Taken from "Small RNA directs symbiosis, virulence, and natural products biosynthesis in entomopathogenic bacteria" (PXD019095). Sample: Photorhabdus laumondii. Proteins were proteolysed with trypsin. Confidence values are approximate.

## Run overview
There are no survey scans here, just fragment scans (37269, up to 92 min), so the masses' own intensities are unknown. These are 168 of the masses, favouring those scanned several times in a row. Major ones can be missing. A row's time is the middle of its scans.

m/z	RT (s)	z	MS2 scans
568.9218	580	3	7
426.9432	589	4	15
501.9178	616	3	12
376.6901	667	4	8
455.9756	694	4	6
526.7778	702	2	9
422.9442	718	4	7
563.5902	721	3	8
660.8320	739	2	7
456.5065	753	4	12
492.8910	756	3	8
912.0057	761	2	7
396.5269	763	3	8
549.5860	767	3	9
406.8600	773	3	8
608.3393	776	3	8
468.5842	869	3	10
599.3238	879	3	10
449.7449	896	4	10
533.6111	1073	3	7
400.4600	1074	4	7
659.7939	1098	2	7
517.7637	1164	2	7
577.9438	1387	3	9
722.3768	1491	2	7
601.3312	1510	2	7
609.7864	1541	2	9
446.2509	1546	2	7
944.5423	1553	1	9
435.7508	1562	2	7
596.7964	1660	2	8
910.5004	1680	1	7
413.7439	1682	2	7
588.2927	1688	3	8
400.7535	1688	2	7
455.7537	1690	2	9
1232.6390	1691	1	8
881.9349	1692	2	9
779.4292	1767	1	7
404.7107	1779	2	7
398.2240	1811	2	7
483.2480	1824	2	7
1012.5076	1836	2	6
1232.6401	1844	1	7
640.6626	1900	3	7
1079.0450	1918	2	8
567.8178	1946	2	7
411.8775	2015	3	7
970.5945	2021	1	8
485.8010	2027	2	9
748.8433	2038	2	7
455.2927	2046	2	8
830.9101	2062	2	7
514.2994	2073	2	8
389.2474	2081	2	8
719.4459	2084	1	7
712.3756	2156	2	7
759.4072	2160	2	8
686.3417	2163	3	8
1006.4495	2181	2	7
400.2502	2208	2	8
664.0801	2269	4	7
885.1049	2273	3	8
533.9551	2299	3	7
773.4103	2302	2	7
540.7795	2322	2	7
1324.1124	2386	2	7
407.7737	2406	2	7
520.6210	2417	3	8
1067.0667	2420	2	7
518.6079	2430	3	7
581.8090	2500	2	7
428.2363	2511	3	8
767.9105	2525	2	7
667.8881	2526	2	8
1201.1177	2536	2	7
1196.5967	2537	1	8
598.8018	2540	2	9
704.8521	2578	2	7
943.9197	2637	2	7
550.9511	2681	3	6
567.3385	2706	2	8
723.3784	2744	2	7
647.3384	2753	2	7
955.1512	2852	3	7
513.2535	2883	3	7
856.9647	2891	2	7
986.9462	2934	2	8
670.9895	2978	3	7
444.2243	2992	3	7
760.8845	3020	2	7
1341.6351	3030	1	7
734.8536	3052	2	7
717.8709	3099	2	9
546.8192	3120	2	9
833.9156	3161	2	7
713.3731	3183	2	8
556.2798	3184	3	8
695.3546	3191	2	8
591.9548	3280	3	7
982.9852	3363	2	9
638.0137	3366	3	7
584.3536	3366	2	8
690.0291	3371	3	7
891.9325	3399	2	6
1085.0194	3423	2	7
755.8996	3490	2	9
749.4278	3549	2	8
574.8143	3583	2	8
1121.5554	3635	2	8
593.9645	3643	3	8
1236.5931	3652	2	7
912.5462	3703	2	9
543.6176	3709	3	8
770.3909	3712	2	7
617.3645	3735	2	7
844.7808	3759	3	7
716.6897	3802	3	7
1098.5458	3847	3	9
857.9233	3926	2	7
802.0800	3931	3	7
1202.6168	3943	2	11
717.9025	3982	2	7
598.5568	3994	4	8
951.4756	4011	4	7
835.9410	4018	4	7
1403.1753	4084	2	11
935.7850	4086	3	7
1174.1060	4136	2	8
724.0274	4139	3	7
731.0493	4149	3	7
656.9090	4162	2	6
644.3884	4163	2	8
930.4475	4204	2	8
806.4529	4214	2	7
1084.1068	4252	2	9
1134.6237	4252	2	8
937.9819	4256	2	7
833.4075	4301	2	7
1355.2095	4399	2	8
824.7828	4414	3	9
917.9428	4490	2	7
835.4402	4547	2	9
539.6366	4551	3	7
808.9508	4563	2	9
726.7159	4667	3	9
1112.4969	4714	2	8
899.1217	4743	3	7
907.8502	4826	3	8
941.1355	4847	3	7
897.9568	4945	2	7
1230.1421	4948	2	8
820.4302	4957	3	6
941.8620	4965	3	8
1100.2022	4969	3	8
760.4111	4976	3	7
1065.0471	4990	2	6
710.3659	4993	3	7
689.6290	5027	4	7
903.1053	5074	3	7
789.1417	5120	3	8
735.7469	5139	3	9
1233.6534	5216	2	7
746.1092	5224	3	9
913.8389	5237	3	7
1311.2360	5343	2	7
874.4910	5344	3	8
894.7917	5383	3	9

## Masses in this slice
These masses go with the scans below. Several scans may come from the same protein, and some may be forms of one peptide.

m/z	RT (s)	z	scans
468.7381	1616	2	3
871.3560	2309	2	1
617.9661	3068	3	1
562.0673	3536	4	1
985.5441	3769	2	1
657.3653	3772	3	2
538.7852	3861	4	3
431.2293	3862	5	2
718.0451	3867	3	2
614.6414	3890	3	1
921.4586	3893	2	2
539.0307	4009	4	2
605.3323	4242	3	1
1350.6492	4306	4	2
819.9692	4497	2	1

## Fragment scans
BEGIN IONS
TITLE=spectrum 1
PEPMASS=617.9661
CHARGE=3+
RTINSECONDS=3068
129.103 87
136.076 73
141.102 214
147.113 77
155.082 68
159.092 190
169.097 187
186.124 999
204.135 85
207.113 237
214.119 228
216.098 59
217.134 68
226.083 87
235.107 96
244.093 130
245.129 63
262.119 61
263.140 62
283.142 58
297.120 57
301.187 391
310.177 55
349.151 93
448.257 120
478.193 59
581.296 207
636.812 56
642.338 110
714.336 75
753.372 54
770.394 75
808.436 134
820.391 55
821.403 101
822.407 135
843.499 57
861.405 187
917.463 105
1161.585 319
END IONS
Sequence: NVSFNEPFFQGHFPGK
Est. probability: 99%
Identified fragments: 129.103 -> y(1)-H2O, 147.113 -> y(1), 155.082 -> int. PG, 186.124 -> a(2), 204.135 -> y(2), 207.113 -> int. SF-CO, 214.119 -> b(2), 216.098 -> int. NE-CO, 217.134 -> int. PF-CO, 226.083 -> int. NE-H2O, 235.107 -> int. SF, 244.093 -> int. NE, 245.129 -> int. PF, 262.119 -> int. FN, 283.142 -> b(3)-H2O, 301.187 -> y(3), 349.151 -> int. SFN, 448.257 -> y(4), 478.193 -> int. SFNE, 581.296 -> y(10)++, 636.812 -> y(11)-H2O++, 642.338 -> y(6), 714.336 -> int. PFFQGH, 753.372 -> y(7)-NH3, 770.394 -> y(7), 917.463 -> y(8), 1161.585 -> y(10)

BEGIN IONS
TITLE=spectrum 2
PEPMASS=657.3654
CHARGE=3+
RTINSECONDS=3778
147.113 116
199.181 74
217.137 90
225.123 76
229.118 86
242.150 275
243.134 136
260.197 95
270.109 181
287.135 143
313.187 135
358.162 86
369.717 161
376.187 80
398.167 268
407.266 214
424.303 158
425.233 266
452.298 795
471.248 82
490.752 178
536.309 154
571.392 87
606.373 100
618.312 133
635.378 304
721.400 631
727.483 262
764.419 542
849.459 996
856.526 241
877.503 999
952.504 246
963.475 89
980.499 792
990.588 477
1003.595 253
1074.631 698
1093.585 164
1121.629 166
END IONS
Sequence: RPVVPGDQMILEVEFIK
Est. probability: 99%
Identified fragments: 147.113 -> y(1), 225.123 -> int. LE-H2O, 229.118 -> int. EV, 243.134 -> int. LE, 260.197 -> y(2), 270.109 -> int. PGD, 358.162 -> int. EVE, 376.187 -> int. VEF, 398.167 -> int. PGDQ, 407.266 -> y(3), 424.303 -> a(4), 425.233 -> b(8)++, 452.298 -> b(4), 471.248 -> int. LEVE, 490.752 -> b(9)++, 536.309 -> y(4), 606.373 -> b(6), 635.378 -> y(5), 721.400 -> b(7), 764.419 -> y(6), 849.459 -> b(8), 877.503 -> y(7), 952.504 -> a(9), 963.475 -> b(9)-NH3, 980.499 -> b(9), 990.588 -> y(8), 1093.585 -> b(10), 1121.629 -> y(9)

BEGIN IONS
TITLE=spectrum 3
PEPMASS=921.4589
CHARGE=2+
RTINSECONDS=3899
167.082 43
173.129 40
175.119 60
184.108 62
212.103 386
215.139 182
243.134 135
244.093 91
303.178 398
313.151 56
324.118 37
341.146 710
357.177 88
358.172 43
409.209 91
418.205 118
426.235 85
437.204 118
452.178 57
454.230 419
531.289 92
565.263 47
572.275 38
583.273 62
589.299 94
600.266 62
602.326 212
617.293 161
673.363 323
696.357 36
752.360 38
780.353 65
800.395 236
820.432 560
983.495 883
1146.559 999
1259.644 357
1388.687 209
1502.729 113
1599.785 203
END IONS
Sequence: LEPNELYYFAAIDGAR
Est. probability: 99%
Identified fragments: 175.119 -> y(1), 184.108 -> int. PN-CO, 212.103 -> int. PN, 215.139 -> a(2), 243.134 -> b(2), 244.093 -> int. NE, 303.178 -> y(3), 341.146 -> int. EPN, 357.177 -> int. NEL, 418.205 -> y(4), 426.235 -> a(4), 437.204 -> b(4)-NH3, 454.230 -> b(4), 531.289 -> y(5), 565.263 -> b(5)-H2O, 583.273 -> b(5), 602.326 -> y(6), 617.293 -> int. PNELY, 673.363 -> y(7), 696.357 -> b(6), 780.353 -> int. PNELYY, 800.395 -> y(14)++, 820.432 -> y(8), 983.495 -> y(9), 1146.559 -> y(10), 1259.644 -> y(11), 1388.687 -> y(12), 1502.729 -> y(13), 1599.785 -> y(14)

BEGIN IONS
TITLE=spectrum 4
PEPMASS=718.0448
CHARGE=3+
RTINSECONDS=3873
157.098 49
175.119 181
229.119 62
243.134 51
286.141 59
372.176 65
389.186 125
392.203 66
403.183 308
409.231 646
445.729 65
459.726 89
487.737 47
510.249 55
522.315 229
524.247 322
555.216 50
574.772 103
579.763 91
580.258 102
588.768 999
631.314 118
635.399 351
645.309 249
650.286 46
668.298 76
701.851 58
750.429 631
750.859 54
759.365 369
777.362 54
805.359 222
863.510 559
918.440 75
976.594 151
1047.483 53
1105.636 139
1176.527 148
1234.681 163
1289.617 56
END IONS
Sequence: SDNHTLHIEEILDLLPHR
Est. probability: 99%
Identified fragments: 175.119 -> y(1), 229.119 -> int. LD, 243.134 -> int. IE, 372.176 -> int. IEE, 392.203 -> y(3)-NH3, 403.183 -> b(7)++, 409.231 -> y(3), 459.726 -> b(8)++, 522.315 -> y(4), 524.247 -> b(9)++, 555.216 -> b(5), 579.763 -> b(10)-H2O++, 580.258 -> b(10)-NH3++, 588.768 -> b(10)++, 635.399 -> y(5), 645.309 -> b(11)++, 650.286 -> b(6)-H2O, 668.298 -> b(6), 701.851 -> b(12)++, 750.429 -> y(6), 750.859 -> b(13)-NH3++, 759.365 -> b(13)++, 777.362 -> a(7), 805.359 -> b(7), 863.510 -> y(7), 918.440 -> b(8), 976.594 -> y(8), 1047.483 -> b(9), 1105.636 -> y(9), 1176.527 -> b(10), 1234.681 -> y(10), 1289.617 -> b(11)

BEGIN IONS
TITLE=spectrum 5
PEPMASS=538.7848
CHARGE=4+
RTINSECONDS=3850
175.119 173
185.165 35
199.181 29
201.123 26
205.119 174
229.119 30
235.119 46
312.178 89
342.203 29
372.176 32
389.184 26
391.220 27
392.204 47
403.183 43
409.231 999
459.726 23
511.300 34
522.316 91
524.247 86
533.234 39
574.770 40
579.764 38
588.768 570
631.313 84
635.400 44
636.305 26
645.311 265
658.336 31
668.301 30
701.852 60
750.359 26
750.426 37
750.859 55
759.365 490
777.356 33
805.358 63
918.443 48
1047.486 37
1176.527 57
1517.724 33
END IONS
The same neutral mass as scan 4, in a different charge state and at about the same time. Recurring here: that scan's b(11)++, b(12)++, b(13)++, y(1), y(3), y(4), y(5) and y(6).
Sequence: SDNHTLHIEEILDLLPHR
Est. probability: 99%
Identified fragments: 175.119 -> y(1), 201.123 -> int. LD-CO, 205.119 -> y(3)++, 229.119 -> int. LD, 235.119 -> int. PH, 312.178 -> y(2), 342.203 -> int. ILD, 372.176 -> int. IEE, 391.220 -> y(3)-H2O, 392.204 -> y(3)-NH3, 403.183 -> b(7)++, 409.231 -> y(3), 459.726 -> b(8)++, 522.316 -> y(4), 524.247 -> b(9)++, 579.764 -> b(10)-H2O++, 588.768 -> b(10)++, 635.400 -> y(5), 636.305 -> b(11)-H2O++, 645.311 -> b(11)++, 668.301 -> b(6), 701.852 -> b(12)++, 750.359 -> b(13)-H2O++, 750.426 -> y(6), 750.859 -> b(13)-NH3++, 759.365 -> b(13)++, 777.356 -> a(7), 805.358 -> b(7), 918.443 -> b(8), 1047.486 -> b(9), 1176.527 -> b(10), 1517.724 -> b(13)

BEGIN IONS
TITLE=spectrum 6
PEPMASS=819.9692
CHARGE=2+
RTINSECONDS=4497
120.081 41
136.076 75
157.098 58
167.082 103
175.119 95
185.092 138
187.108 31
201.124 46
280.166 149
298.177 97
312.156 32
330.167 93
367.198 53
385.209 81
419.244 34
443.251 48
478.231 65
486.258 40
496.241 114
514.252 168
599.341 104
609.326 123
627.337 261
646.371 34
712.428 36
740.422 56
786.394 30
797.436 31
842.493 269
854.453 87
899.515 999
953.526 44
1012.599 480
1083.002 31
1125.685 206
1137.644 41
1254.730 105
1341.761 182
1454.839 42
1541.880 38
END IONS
Sequence: unknown

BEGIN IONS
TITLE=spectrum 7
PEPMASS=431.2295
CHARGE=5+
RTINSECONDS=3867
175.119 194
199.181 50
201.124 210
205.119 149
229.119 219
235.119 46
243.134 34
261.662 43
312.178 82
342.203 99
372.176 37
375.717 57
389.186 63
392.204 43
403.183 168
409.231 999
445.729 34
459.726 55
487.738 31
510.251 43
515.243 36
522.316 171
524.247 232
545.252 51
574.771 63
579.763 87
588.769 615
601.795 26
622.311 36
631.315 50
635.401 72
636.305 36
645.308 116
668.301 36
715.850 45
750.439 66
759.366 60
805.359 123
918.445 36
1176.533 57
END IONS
Same neutral mass as scan 5, at another charge and at about the same time. The peaks in common include that scan's b(11)++, b(13)++, y(1), y(2), y(3), y(3)++, y(4) and y(5).
Sequence: SDNHTLHIEEILDLLPHR
Est. probability: 99%
Identified fragments: 175.119 -> y(1), 201.124 -> int. LD-CO, 205.119 -> y(3)++, 229.119 -> int. LD, 235.119 -> int. PH, 243.134 -> int. IE, 261.662 -> y(4)++, 312.178 -> y(2), 342.203 -> int. ILD, 372.176 -> int. IEE, 375.717 -> y(6)++, 392.204 -> y(3)-NH3, 403.183 -> b(7)++, 409.231 -> y(3), 459.726 -> b(8)++, 515.243 -> b(9)-H2O++, 522.316 -> y(4), 524.247 -> b(9)++, 579.763 -> b(10)-H2O++, 588.769 -> b(10)++, 635.401 -> y(5), 636.305 -> b(11)-H2O++, 645.308 -> b(11)++, 668.301 -> b(6), 759.366 -> b(13)++, 805.359 -> b(7), 918.445 -> b(8), 1176.533 -> b(10)

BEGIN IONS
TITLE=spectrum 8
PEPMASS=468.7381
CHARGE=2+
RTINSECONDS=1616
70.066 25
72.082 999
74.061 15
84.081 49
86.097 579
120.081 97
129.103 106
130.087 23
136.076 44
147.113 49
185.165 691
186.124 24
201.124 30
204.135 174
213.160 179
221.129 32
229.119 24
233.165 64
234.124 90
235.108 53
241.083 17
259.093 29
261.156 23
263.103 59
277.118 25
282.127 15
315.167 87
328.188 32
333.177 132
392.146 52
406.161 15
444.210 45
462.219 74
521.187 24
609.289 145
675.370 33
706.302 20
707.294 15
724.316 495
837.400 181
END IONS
Sequence: VLDFEEGK
Est. probability: 99%
Identified fragments: 72.082 -> immonium V, 84.081 -> immonium K-NH3, 86.097 -> immonium L/I, 120.081 -> immonium F, 129.103 -> y(1)-H2O, 130.087 -> y(1)-NH3, 147.113 -> y(1), 185.165 -> a(2), 186.124 -> y(2)-H2O, 201.124 -> int. LD-CO, 204.135 -> y(2), 213.160 -> b(2), 229.119 -> int. LD, 235.108 -> int. DF-CO, 241.083 -> int. EE-H2O, 259.093 -> int. EE, 263.103 -> int. DF, 277.118 -> int. FE, 315.167 -> y(3)-H2O, 328.188 -> b(3), 333.177 -> y(3), 392.146 -> int. DFE, 406.161 -> int. FEE, 444.210 -> y(4)-H2O, 462.219 -> y(4), 521.187 -> int. DFEE, 609.289 -> y(5), 706.302 -> y(6)-H2O, 707.294 -> y(6)-NH3, 724.316 -> y(6), 837.400 -> y(7)

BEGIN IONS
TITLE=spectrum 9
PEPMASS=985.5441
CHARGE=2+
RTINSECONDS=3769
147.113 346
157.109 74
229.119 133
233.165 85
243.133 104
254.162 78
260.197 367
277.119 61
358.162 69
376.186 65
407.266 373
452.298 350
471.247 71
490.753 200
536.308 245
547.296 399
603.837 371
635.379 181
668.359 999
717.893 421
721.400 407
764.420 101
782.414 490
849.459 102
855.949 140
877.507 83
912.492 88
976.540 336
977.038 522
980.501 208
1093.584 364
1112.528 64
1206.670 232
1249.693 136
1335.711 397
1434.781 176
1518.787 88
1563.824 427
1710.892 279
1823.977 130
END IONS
The same neutral mass as scan 2, in a different charge state and at about the same time. Recurring here: that scan's b(10), y(1), y(2), y(3), y(4), y(5), y(6) and y(7).
Sequence: RPVVPGDQMILEVEFIK
Est. probability: 99%
Identified fragments: 147.113 -> y(1), 229.119 -> int. EV, 243.133 -> int. LE, 254.162 -> b(2), 260.197 -> y(2), 277.119 -> int. EF, 358.162 -> int. EVE, 376.186 -> int. VEF, 407.266 -> y(3), 452.298 -> b(4), 471.247 -> int. LEVE, 490.753 -> b(9)++, 536.308 -> y(4), 547.296 -> b(10)++, 603.837 -> b(11)++, 635.379 -> y(5), 668.359 -> b(12)++, 717.893 -> b(13)++, 721.400 -> b(7), 764.420 -> y(6), 782.414 -> b(14)++, 849.459 -> b(8), 855.949 -> b(15)++, 877.507 -> y(7), 912.492 -> b(16)++, 976.540 -> p-H2O++, 977.038 -> p-NH3++, 980.501 -> b(9), 1093.584 -> b(10), 1206.670 -> b(11), 1249.693 -> y(10), 1335.711 -> b(12), 1434.781 -> b(13), 1518.787 -> y(13), 1563.824 -> b(14), 1710.892 -> b(15), 1823.977 -> b(16)

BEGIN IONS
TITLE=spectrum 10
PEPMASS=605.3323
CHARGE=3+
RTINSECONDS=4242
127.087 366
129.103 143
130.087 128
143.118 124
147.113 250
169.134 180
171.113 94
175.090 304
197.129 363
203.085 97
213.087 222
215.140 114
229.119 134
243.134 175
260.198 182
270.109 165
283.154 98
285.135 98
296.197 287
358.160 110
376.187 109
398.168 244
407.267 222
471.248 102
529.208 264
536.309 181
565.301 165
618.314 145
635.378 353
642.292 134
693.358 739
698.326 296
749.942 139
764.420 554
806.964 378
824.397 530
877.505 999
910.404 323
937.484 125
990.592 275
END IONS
Compared with scan 9, this peptide measures about 156.10 Da lighter. The peaks in common include scan 9's y(1), y(2), y(3), y(4), y(5), y(6) and y(7). Shifted by that mass: that scan's b(4) to 296.197 (b(3) here), b(7) to 565.301 (b(6) here), b(8) to 693.358 (b(7) here), b(9) to 824.397 (b(8) here), b(10) to 937.484 (b(9) here).
Sequence: PVVPGDQMILEVEFIK
Est. probability: 99%
Identified fragments: 129.103 -> y(1)-H2O, 130.087 -> y(1)-NH3, 147.113 -> y(1), 169.134 -> a(2), 197.129 -> b(2), 215.140 -> int. LE-CO, 229.119 -> int. EV, 243.134 -> int. LE, 260.198 -> y(2), 270.109 -> int. PGD, 296.197 -> b(3), 358.160 -> int. EVE, 376.187 -> int. VEF, 398.168 -> int. PGDQ, 407.267 -> y(3), 471.248 -> int. LEVE, 529.208 -> int. PGDQM, 536.309 -> y(4), 565.301 -> b(6), 635.378 -> y(5), 642.292 -> int. PGDQMI, 693.358 -> b(7), 764.420 -> y(6), 824.397 -> b(8), 877.505 -> y(7), 937.484 -> b(9), 990.592 -> y(8)

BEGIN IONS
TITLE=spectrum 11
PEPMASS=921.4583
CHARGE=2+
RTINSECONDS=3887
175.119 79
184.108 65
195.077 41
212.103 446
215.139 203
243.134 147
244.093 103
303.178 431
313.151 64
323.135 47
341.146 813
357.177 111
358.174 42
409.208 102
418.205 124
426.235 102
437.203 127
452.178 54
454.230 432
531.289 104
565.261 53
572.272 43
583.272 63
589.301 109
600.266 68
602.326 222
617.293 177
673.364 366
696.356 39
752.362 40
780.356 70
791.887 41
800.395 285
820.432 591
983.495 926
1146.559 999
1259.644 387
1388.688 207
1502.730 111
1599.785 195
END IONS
Same precursor as scan 3 and at about the same time. Shared peaks include that scan's y(8), y(9), y(10), y(11), y(12), y(13), y(14) and y(14)++.
Sequence: LEPNELYYFAAIDGAR
Est. probability: 99%
Identified fragments: 175.119 -> y(1), 184.108 -> int. PN-CO, 212.103 -> int. PN, 215.139 -> a(2), 243.134 -> b(2), 244.093 -> int. NE, 303.178 -> y(3), 323.135 -> int. EPN-H2O, 341.146 -> int. EPN, 357.177 -> int. NEL, 358.174 -> int. NEL 13C, 418.205 -> y(4), 426.235 -> a(4), 437.203 -> b(4)-NH3, 454.230 -> b(4), 531.289 -> y(5), 565.261 -> b(5)-H2O, 583.272 -> b(5), 602.326 -> y(6), 617.293 -> int. PNELY, 673.364 -> y(7), 696.356 -> b(6), 780.356 -> int. PNELYY, 791.887 -> y(14)-NH3++, 800.395 -> y(14)++, 820.432 -> y(8), 983.495 -> y(9), 1146.559 -> y(10), 1259.644 -> y(11), 1388.688 -> y(12), 1502.730 -> y(13), 1599.785 -> y(14)

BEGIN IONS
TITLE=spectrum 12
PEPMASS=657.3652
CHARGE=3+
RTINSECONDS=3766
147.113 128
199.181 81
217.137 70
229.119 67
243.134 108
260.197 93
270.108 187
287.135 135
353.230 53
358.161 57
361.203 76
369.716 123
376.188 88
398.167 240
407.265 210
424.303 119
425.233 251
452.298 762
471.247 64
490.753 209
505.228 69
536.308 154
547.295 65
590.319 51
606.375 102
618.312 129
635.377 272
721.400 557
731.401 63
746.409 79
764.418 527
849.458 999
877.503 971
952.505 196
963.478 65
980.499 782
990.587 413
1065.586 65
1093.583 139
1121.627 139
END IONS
The same neutral mass as scan 9, in a different charge state and at about the same time. The peaks in common include scan 9's b(10)++, y(1), y(2), y(3), y(4), y(5), y(6) and y(7).
Sequence: RPVVPGDQMILEVEFIK
Est. probability: 99%
Identified fragments: 147.113 -> y(1), 229.119 -> int. EV, 243.134 -> int. LE, 260.197 -> y(2), 270.108 -> int. PGD, 353.230 -> b(3), 358.161 -> int. EVE, 361.203 -> b(7)++, 376.188 -> int. VEF, 398.167 -> int. PGDQ, 407.265 -> y(3), 424.303 -> a(4), 425.233 -> b(8)++, 452.298 -> b(4), 471.247 -> int. LEVE, 490.753 -> b(9)++, 505.228 -> int. EVEF, 536.308 -> y(4), 547.295 -> b(10)++, 606.375 -> b(6), 635.377 -> y(5), 721.400 -> b(7), 746.409 -> y(6)-H2O, 764.418 -> y(6), 849.458 -> b(8), 877.503 -> y(7), 952.505 -> a(9), 963.478 -> b(9)-NH3, 980.499 -> b(9), 990.587 -> y(8), 1065.586 -> a(10), 1093.583 -> b(10), 1121.627 -> y(9)

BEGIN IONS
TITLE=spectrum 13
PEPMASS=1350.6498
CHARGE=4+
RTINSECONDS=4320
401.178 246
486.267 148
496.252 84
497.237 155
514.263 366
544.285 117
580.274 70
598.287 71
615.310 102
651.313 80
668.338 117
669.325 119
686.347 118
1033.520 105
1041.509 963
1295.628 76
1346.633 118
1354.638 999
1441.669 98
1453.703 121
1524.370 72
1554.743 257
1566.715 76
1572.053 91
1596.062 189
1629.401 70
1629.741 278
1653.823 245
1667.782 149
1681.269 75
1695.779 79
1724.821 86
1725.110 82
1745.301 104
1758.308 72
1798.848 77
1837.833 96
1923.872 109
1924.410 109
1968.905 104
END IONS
Sequence: unidentified

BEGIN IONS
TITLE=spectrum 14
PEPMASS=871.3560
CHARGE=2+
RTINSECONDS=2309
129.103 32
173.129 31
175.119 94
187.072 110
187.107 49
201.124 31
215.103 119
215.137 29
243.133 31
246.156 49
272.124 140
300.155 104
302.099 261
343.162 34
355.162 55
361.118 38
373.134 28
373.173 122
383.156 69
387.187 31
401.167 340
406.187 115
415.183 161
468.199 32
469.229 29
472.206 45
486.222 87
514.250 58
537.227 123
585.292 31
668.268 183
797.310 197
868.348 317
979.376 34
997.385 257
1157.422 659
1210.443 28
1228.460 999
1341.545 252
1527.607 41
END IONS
Sequence: VDGEIAC[+57.0215]EAEMMC[+57.0215]AR
Est. probability: 99%
Identified fragments: 175.119 -> y(1), 187.072 -> int. GE, 187.107 -> a(2), 215.103 -> b(2), 215.137 -> int. EI-CO, 243.133 -> int. EI, 246.156 -> y(2), 272.124 -> b(3), 300.155 -> int. GEI, 302.099 -> int. DGE, 361.118 -> int. AC[+57.0215]E, 373.173 -> a(4), 383.156 -> b(4)-H2O, 401.167 -> b(4), 406.187 -> y(3), 415.183 -> int. DGEI, 514.250 -> b(5), 537.227 -> y(4), 585.292 -> b(6), 668.268 -> y(5), 797.310 -> y(6), 868.348 -> y(7), 979.376 -> y(8)-H2O, 997.385 -> y(8), 1157.422 -> y(9), 1210.443 -> y(10)-H2O, 1228.460 -> y(10), 1341.545 -> y(11), 1527.607 -> y(13)

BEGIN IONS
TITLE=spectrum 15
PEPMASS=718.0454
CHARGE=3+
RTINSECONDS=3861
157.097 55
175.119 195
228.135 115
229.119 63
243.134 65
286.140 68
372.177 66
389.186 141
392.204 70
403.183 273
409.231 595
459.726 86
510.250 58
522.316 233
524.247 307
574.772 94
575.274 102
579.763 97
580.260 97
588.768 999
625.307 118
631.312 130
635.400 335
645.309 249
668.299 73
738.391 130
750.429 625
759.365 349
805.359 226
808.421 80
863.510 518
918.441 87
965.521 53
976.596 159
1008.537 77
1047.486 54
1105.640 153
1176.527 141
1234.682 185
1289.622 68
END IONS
The same precursor as scan 4 and at about the same time. Recurring here: that scan's y(3), y(4), y(5), y(6), y(7), y(8), y(9) and y(10).
Sequence: SDNHTLHIEEILDLLPHR
Est. probability: 99%
Identified fragments: 175.119 -> y(1), 229.119 -> int. LD, 243.134 -> int. IE, 372.177 -> int. IEE, 392.204 -> y(3)-NH3, 403.183 -> b(7)++, 409.231 -> y(3), 459.726 -> b(8)++, 522.316 -> y(4), 524.247 -> b(9)++, 579.763 -> b(10)-H2O++, 580.260 -> b(10)-NH3++, 588.768 -> b(10)++, 635.400 -> y(5), 645.309 -> b(11)++, 668.299 -> b(6), 750.429 -> y(6), 759.365 -> b(13)++, 805.359 -> b(7), 863.510 -> y(7), 918.441 -> b(8), 976.596 -> y(8), 1047.486 -> b(9), 1105.640 -> y(9), 1176.527 -> b(10), 1234.682 -> y(10), 1289.622 -> b(11)

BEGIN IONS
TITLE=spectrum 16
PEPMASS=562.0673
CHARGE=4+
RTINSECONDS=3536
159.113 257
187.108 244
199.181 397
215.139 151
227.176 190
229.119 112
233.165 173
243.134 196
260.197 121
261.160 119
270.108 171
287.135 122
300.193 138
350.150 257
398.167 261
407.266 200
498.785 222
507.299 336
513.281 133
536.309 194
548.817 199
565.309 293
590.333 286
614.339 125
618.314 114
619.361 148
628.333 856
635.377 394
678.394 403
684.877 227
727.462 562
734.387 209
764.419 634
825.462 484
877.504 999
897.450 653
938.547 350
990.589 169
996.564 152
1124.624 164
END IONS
Compared with scan 2, this peptide measures about 275.17 Da heavier. The peaks in common include that scan's y(2), y(3), y(4), y(5), y(6), y(7) and y(8). Moved by the same mass, divided by the ion's charge: scan 2's b(4) to 727.462 (b(6) here), b(7) to 996.564 (b(9) here), b(8) to 1124.624 (b(10) here), b(9)++ to 628.333 (b(11)++ here).
Sequence: FKRPVVPGDQMILEVEFIK
Est. probability: 99%
Identified fragments: 199.181 -> int. IL-CO, 215.139 -> int. LE-CO, 227.176 -> int. IL, 229.119 -> int. EV, 233.165 -> int. FI-CO, 243.134 -> int. LE, 260.197 -> y(2), 261.160 -> int. FI, 270.108 -> int. PGD, 398.167 -> int. PGDQ, 407.266 -> y(3), 498.785 -> b(9)++, 536.309 -> y(4), 628.333 -> b(11)++, 635.377 -> y(5), 684.877 -> b(12)++, 727.462 -> b(6), 764.419 -> y(6), 877.504 -> y(7), 990.589 -> y(8), 996.564 -> b(9), 1124.624 -> b(10)

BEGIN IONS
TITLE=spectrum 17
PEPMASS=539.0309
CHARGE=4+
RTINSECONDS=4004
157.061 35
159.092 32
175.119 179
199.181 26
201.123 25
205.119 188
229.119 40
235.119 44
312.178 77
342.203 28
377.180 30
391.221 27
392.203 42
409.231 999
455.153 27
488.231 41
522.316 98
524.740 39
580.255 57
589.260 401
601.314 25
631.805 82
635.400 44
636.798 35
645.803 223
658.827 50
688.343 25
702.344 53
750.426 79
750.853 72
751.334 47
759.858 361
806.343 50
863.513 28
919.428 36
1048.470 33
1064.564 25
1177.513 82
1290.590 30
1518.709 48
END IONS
Against scan 15, this peptide measures about 0.98 Da heavier. The peaks in common include that scan's y(1), y(3), y(4), y(5), y(6) and y(7). Shifted by that mass, divided by the ion's charge: that scan's b(7) to 806.343, b(8) to 919.428, b(9) to 1048.470, b(9)++ to 524.740, b(10) to 1177.513.
Sequence: SDN[+0.9840]HTLHIEEILDLLPHR
Est. probability: 95%
Identified fragments: 175.119 -> y(1), 201.123 -> int. LD-CO, 205.119 -> y(3)++, 229.119 -> int. LD, 235.119 -> int. PH, 312.178 -> y(2), 342.203 -> int. ILD, 391.221 -> y(3)-H2O, 392.203 -> y(3)-NH3, 409.231 -> y(3), 455.153 -> b(4), 522.316 -> y(4), 524.740 -> b(9)++, 580.255 -> b(10)-H2O++, 589.260 -> b(10)++, 635.400 -> y(5), 636.798 -> b(11)-H2O++, 645.803 -> b(11)++, 702.344 -> b(12)++, 750.426 -> y(6), 750.853 -> b(13)-H2O++, 759.858 -> b(13)++, 806.343 -> b(7), 863.513 -> y(7), 919.428 -> b(8), 1048.470 -> b(9), 1177.513 -> b(10), 1290.590 -> b(11), 1518.709 -> b(13)

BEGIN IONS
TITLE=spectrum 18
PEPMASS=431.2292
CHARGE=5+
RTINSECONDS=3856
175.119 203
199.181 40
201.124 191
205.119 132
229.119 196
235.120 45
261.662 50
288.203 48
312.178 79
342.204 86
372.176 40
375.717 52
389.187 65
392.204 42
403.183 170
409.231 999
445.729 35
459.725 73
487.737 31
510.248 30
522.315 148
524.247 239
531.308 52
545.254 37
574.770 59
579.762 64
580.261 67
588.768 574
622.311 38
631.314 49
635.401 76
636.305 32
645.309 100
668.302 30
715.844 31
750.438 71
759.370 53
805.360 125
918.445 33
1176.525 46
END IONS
The same neutral mass as scan 5, in a different charge state and at about the same time. Recurring here: scan 5's b(11)++, b(13)++, y(1), y(2), y(3), y(3)++, y(4) and y(5).
Sequence: SDNHTLHIEEILDLLPHR
Est. probability: 99%
Identified fragments: 175.119 -> y(1), 201.124 -> int. LD-CO, 205.119 -> y(3)++, 229.119 -> int. LD, 235.120 -> int. PH, 261.662 -> y(4)++, 312.178 -> y(2), 342.204 -> int. ILD, 372.176 -> int. IEE, 375.717 -> y(6)++, 392.204 -> y(3)-NH3, 403.183 -> b(7)++, 409.231 -> y(3), 459.725 -> b(8)++, 522.315 -> y(4), 524.247 -> b(9)++, 579.762 -> b(10)-H2O++, 580.261 -> b(10)-NH3++, 588.768 -> b(10)++, 635.401 -> y(5), 636.305 -> b(11)-H2O++, 645.309 -> b(11)++, 668.302 -> b(6), 759.370 -> b(13)++, 805.360 -> b(7), 918.445 -> b(8), 1176.525 -> b(10)

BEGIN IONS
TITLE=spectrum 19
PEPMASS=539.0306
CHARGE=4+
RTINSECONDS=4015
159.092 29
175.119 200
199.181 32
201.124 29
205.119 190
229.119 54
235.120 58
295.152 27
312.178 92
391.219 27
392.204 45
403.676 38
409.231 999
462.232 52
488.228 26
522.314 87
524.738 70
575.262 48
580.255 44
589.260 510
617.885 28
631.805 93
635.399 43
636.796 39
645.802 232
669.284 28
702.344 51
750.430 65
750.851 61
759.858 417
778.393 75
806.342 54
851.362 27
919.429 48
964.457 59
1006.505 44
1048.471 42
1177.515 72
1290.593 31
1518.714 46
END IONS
The same precursor as scan 17 and at about the same time. The peaks in common include scan 17's b(13)++, y(1), y(2), y(3), y(3)++, y(4), y(5) and y(6).
Sequence: SDN[+0.9840]HTLHIEEILDLLPHR
Est. probability: 90%
Identified fragments: 175.119 -> y(1), 201.124 -> int. LD-CO, 205.119 -> y(3)++, 229.119 -> int. LD, 235.120 -> int. PH, 295.152 -> y(2)-NH3, 312.178 -> y(2), 391.219 -> y(3)-H2O, 392.204 -> y(3)-NH3, 403.676 -> b(7)++, 409.231 -> y(3), 522.314 -> y(4), 524.738 -> b(9)++, 580.255 -> b(10)-H2O++, 589.260 -> b(10)++, 635.399 -> y(5), 636.796 -> b(11)-H2O++, 645.802 -> b(11)++, 669.284 -> b(6), 702.344 -> b(12)++, 750.430 -> y(6), 750.851 -> b(13)-H2O++, 759.858 -> b(13)++, 806.342 -> b(7), 919.429 -> b(8), 1048.471 -> b(9), 1177.515 -> b(10), 1290.593 -> b(11), 1518.714 -> b(13)

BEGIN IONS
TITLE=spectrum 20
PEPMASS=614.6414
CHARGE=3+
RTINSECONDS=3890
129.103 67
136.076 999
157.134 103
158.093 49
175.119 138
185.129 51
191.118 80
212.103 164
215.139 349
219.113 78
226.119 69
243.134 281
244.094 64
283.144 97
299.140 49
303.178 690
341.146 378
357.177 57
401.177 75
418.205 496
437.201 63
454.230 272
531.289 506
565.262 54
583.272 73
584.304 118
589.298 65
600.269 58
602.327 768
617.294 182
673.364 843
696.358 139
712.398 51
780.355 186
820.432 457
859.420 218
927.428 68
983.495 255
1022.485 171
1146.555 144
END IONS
Same neutral mass as scan 11, at another charge and at about the same time. Recurring here: that scan's y(3), y(4), y(5), y(6), y(7), y(8), y(9) and y(10).
Sequence: LEPNELYYFAAIDGAR
Est. probability: 99%
Identified fragments: 136.076 -> immonium Y, 157.134 -> int. AI-CO, 158.093 -> y(1)-NH3, 175.119 -> y(1), 185.129 -> int. AI, 191.118 -> int. FA-CO, 212.103 -> int. PN, 215.139 -> a(2), 219.113 -> int. FA, 243.134 -> b(2), 244.094 -> int. NE, 303.178 -> y(3), 341.146 -> int. EPN, 357.177 -> int. NEL, 401.177 -> y(4)-NH3, 418.205 -> y(4), 437.201 -> b(4)-NH3, 454.230 -> b(4), 531.289 -> y(5), 565.262 -> b(5)-H2O, 583.272 -> b(5), 602.327 -> y(6), 617.294 -> int. PNELY, 673.364 -> y(7), 696.358 -> b(6), 780.355 -> int. PNELYY, 820.432 -> y(8), 859.420 -> b(7), 983.495 -> y(9), 1022.485 -> b(8), 1146.555 -> y(10)

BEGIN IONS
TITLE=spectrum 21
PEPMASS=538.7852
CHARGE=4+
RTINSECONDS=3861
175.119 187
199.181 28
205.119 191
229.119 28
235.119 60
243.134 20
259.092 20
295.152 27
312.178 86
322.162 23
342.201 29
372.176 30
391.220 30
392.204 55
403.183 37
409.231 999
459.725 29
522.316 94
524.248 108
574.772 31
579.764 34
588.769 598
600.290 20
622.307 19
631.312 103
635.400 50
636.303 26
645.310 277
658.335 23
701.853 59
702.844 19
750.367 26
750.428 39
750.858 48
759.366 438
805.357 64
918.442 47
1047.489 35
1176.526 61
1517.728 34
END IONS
Same neutral mass as scan 7, in a different charge state and at about the same time. The peaks in common include that scan's b(11)++, b(13)++, y(1), y(2), y(3), y(3)++, y(4) and y(5).
Sequence: SDNHTLHIEEILDLLPHR
Est. probability: 99%
Identified fragments: 175.119 -> y(1), 205.119 -> y(3)++, 229.119 -> int. LD, 235.119 -> int. PH, 243.134 -> int. IE, 259.092 -> int. EE, 295.152 -> y(2)-NH3, 312.178 -> y(2), 342.201 -> int. ILD, 372.176 -> int. IEE, 391.220 -> y(3)-H2O, 392.204 -> y(3)-NH3, 403.183 -> b(7)++, 409.231 -> y(3), 459.725 -> b(8)++, 522.316 -> y(4), 524.248 -> b(9)++, 579.764 -> b(10)-H2O++, 588.769 -> b(10)++, 635.400 -> y(5), 636.303 -> b(11)-H2O++, 645.310 -> b(11)++, 701.853 -> b(12)++, 750.367 -> b(13)-H2O++, 750.428 -> y(6), 750.858 -> b(13)-NH3++, 759.366 -> b(13)++, 805.357 -> b(7), 918.442 -> b(8), 1047.489 -> b(9), 1176.526 -> b(10), 1517.728 -> b(13)

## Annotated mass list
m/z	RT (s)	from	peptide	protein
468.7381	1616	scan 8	VLDFEEGK	fabZ
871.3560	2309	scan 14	VDGEIAC[+57.0215]EAEMMC[+57.0215]AR	fabZ
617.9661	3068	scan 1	NVSFNEPFFQGHFPGK	fabZ
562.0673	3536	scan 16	FKRPVVPGDQMILEVEFIK	fabZ
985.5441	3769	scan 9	RPVVPGDQMILEVEFIK	fabZ
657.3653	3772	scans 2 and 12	RPVVPGDQMILEVEFIK	fabZ
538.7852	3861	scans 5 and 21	SDNHTLHIEEILDLLPHR	fabZ
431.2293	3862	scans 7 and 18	SDNHTLHIEEILDLLPHR	fabZ
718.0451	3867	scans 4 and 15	SDNHTLHIEEILDLLPHR	fabZ
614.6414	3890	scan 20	LEPNELYYFAAIDGAR	fabZ
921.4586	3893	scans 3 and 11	LEPNELYYFAAIDGAR	fabZ
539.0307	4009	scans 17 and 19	SDN[+0.9840]HTLHIEEILDLLPHR	fabZ
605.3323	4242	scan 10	PVVPGDQMILEVEFIK	fabZ
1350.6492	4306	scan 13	unlabelled	-
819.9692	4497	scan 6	unlabelled	-

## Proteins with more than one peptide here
- Scans 1, 2, 3, 4, 5, 7, 8, 9, 10, 11, 12, 14, 15, 16, 17, 18, 19, 20 and 21: 8 peptides of 3-hydroxyacyl-[acyl-carrier-protein] dehydratase FabZ (fabZ, Q7N8N6). These scans cover residues 2-19, 28-35, 42-57, 84-118 and 132-146 of its 150 residues.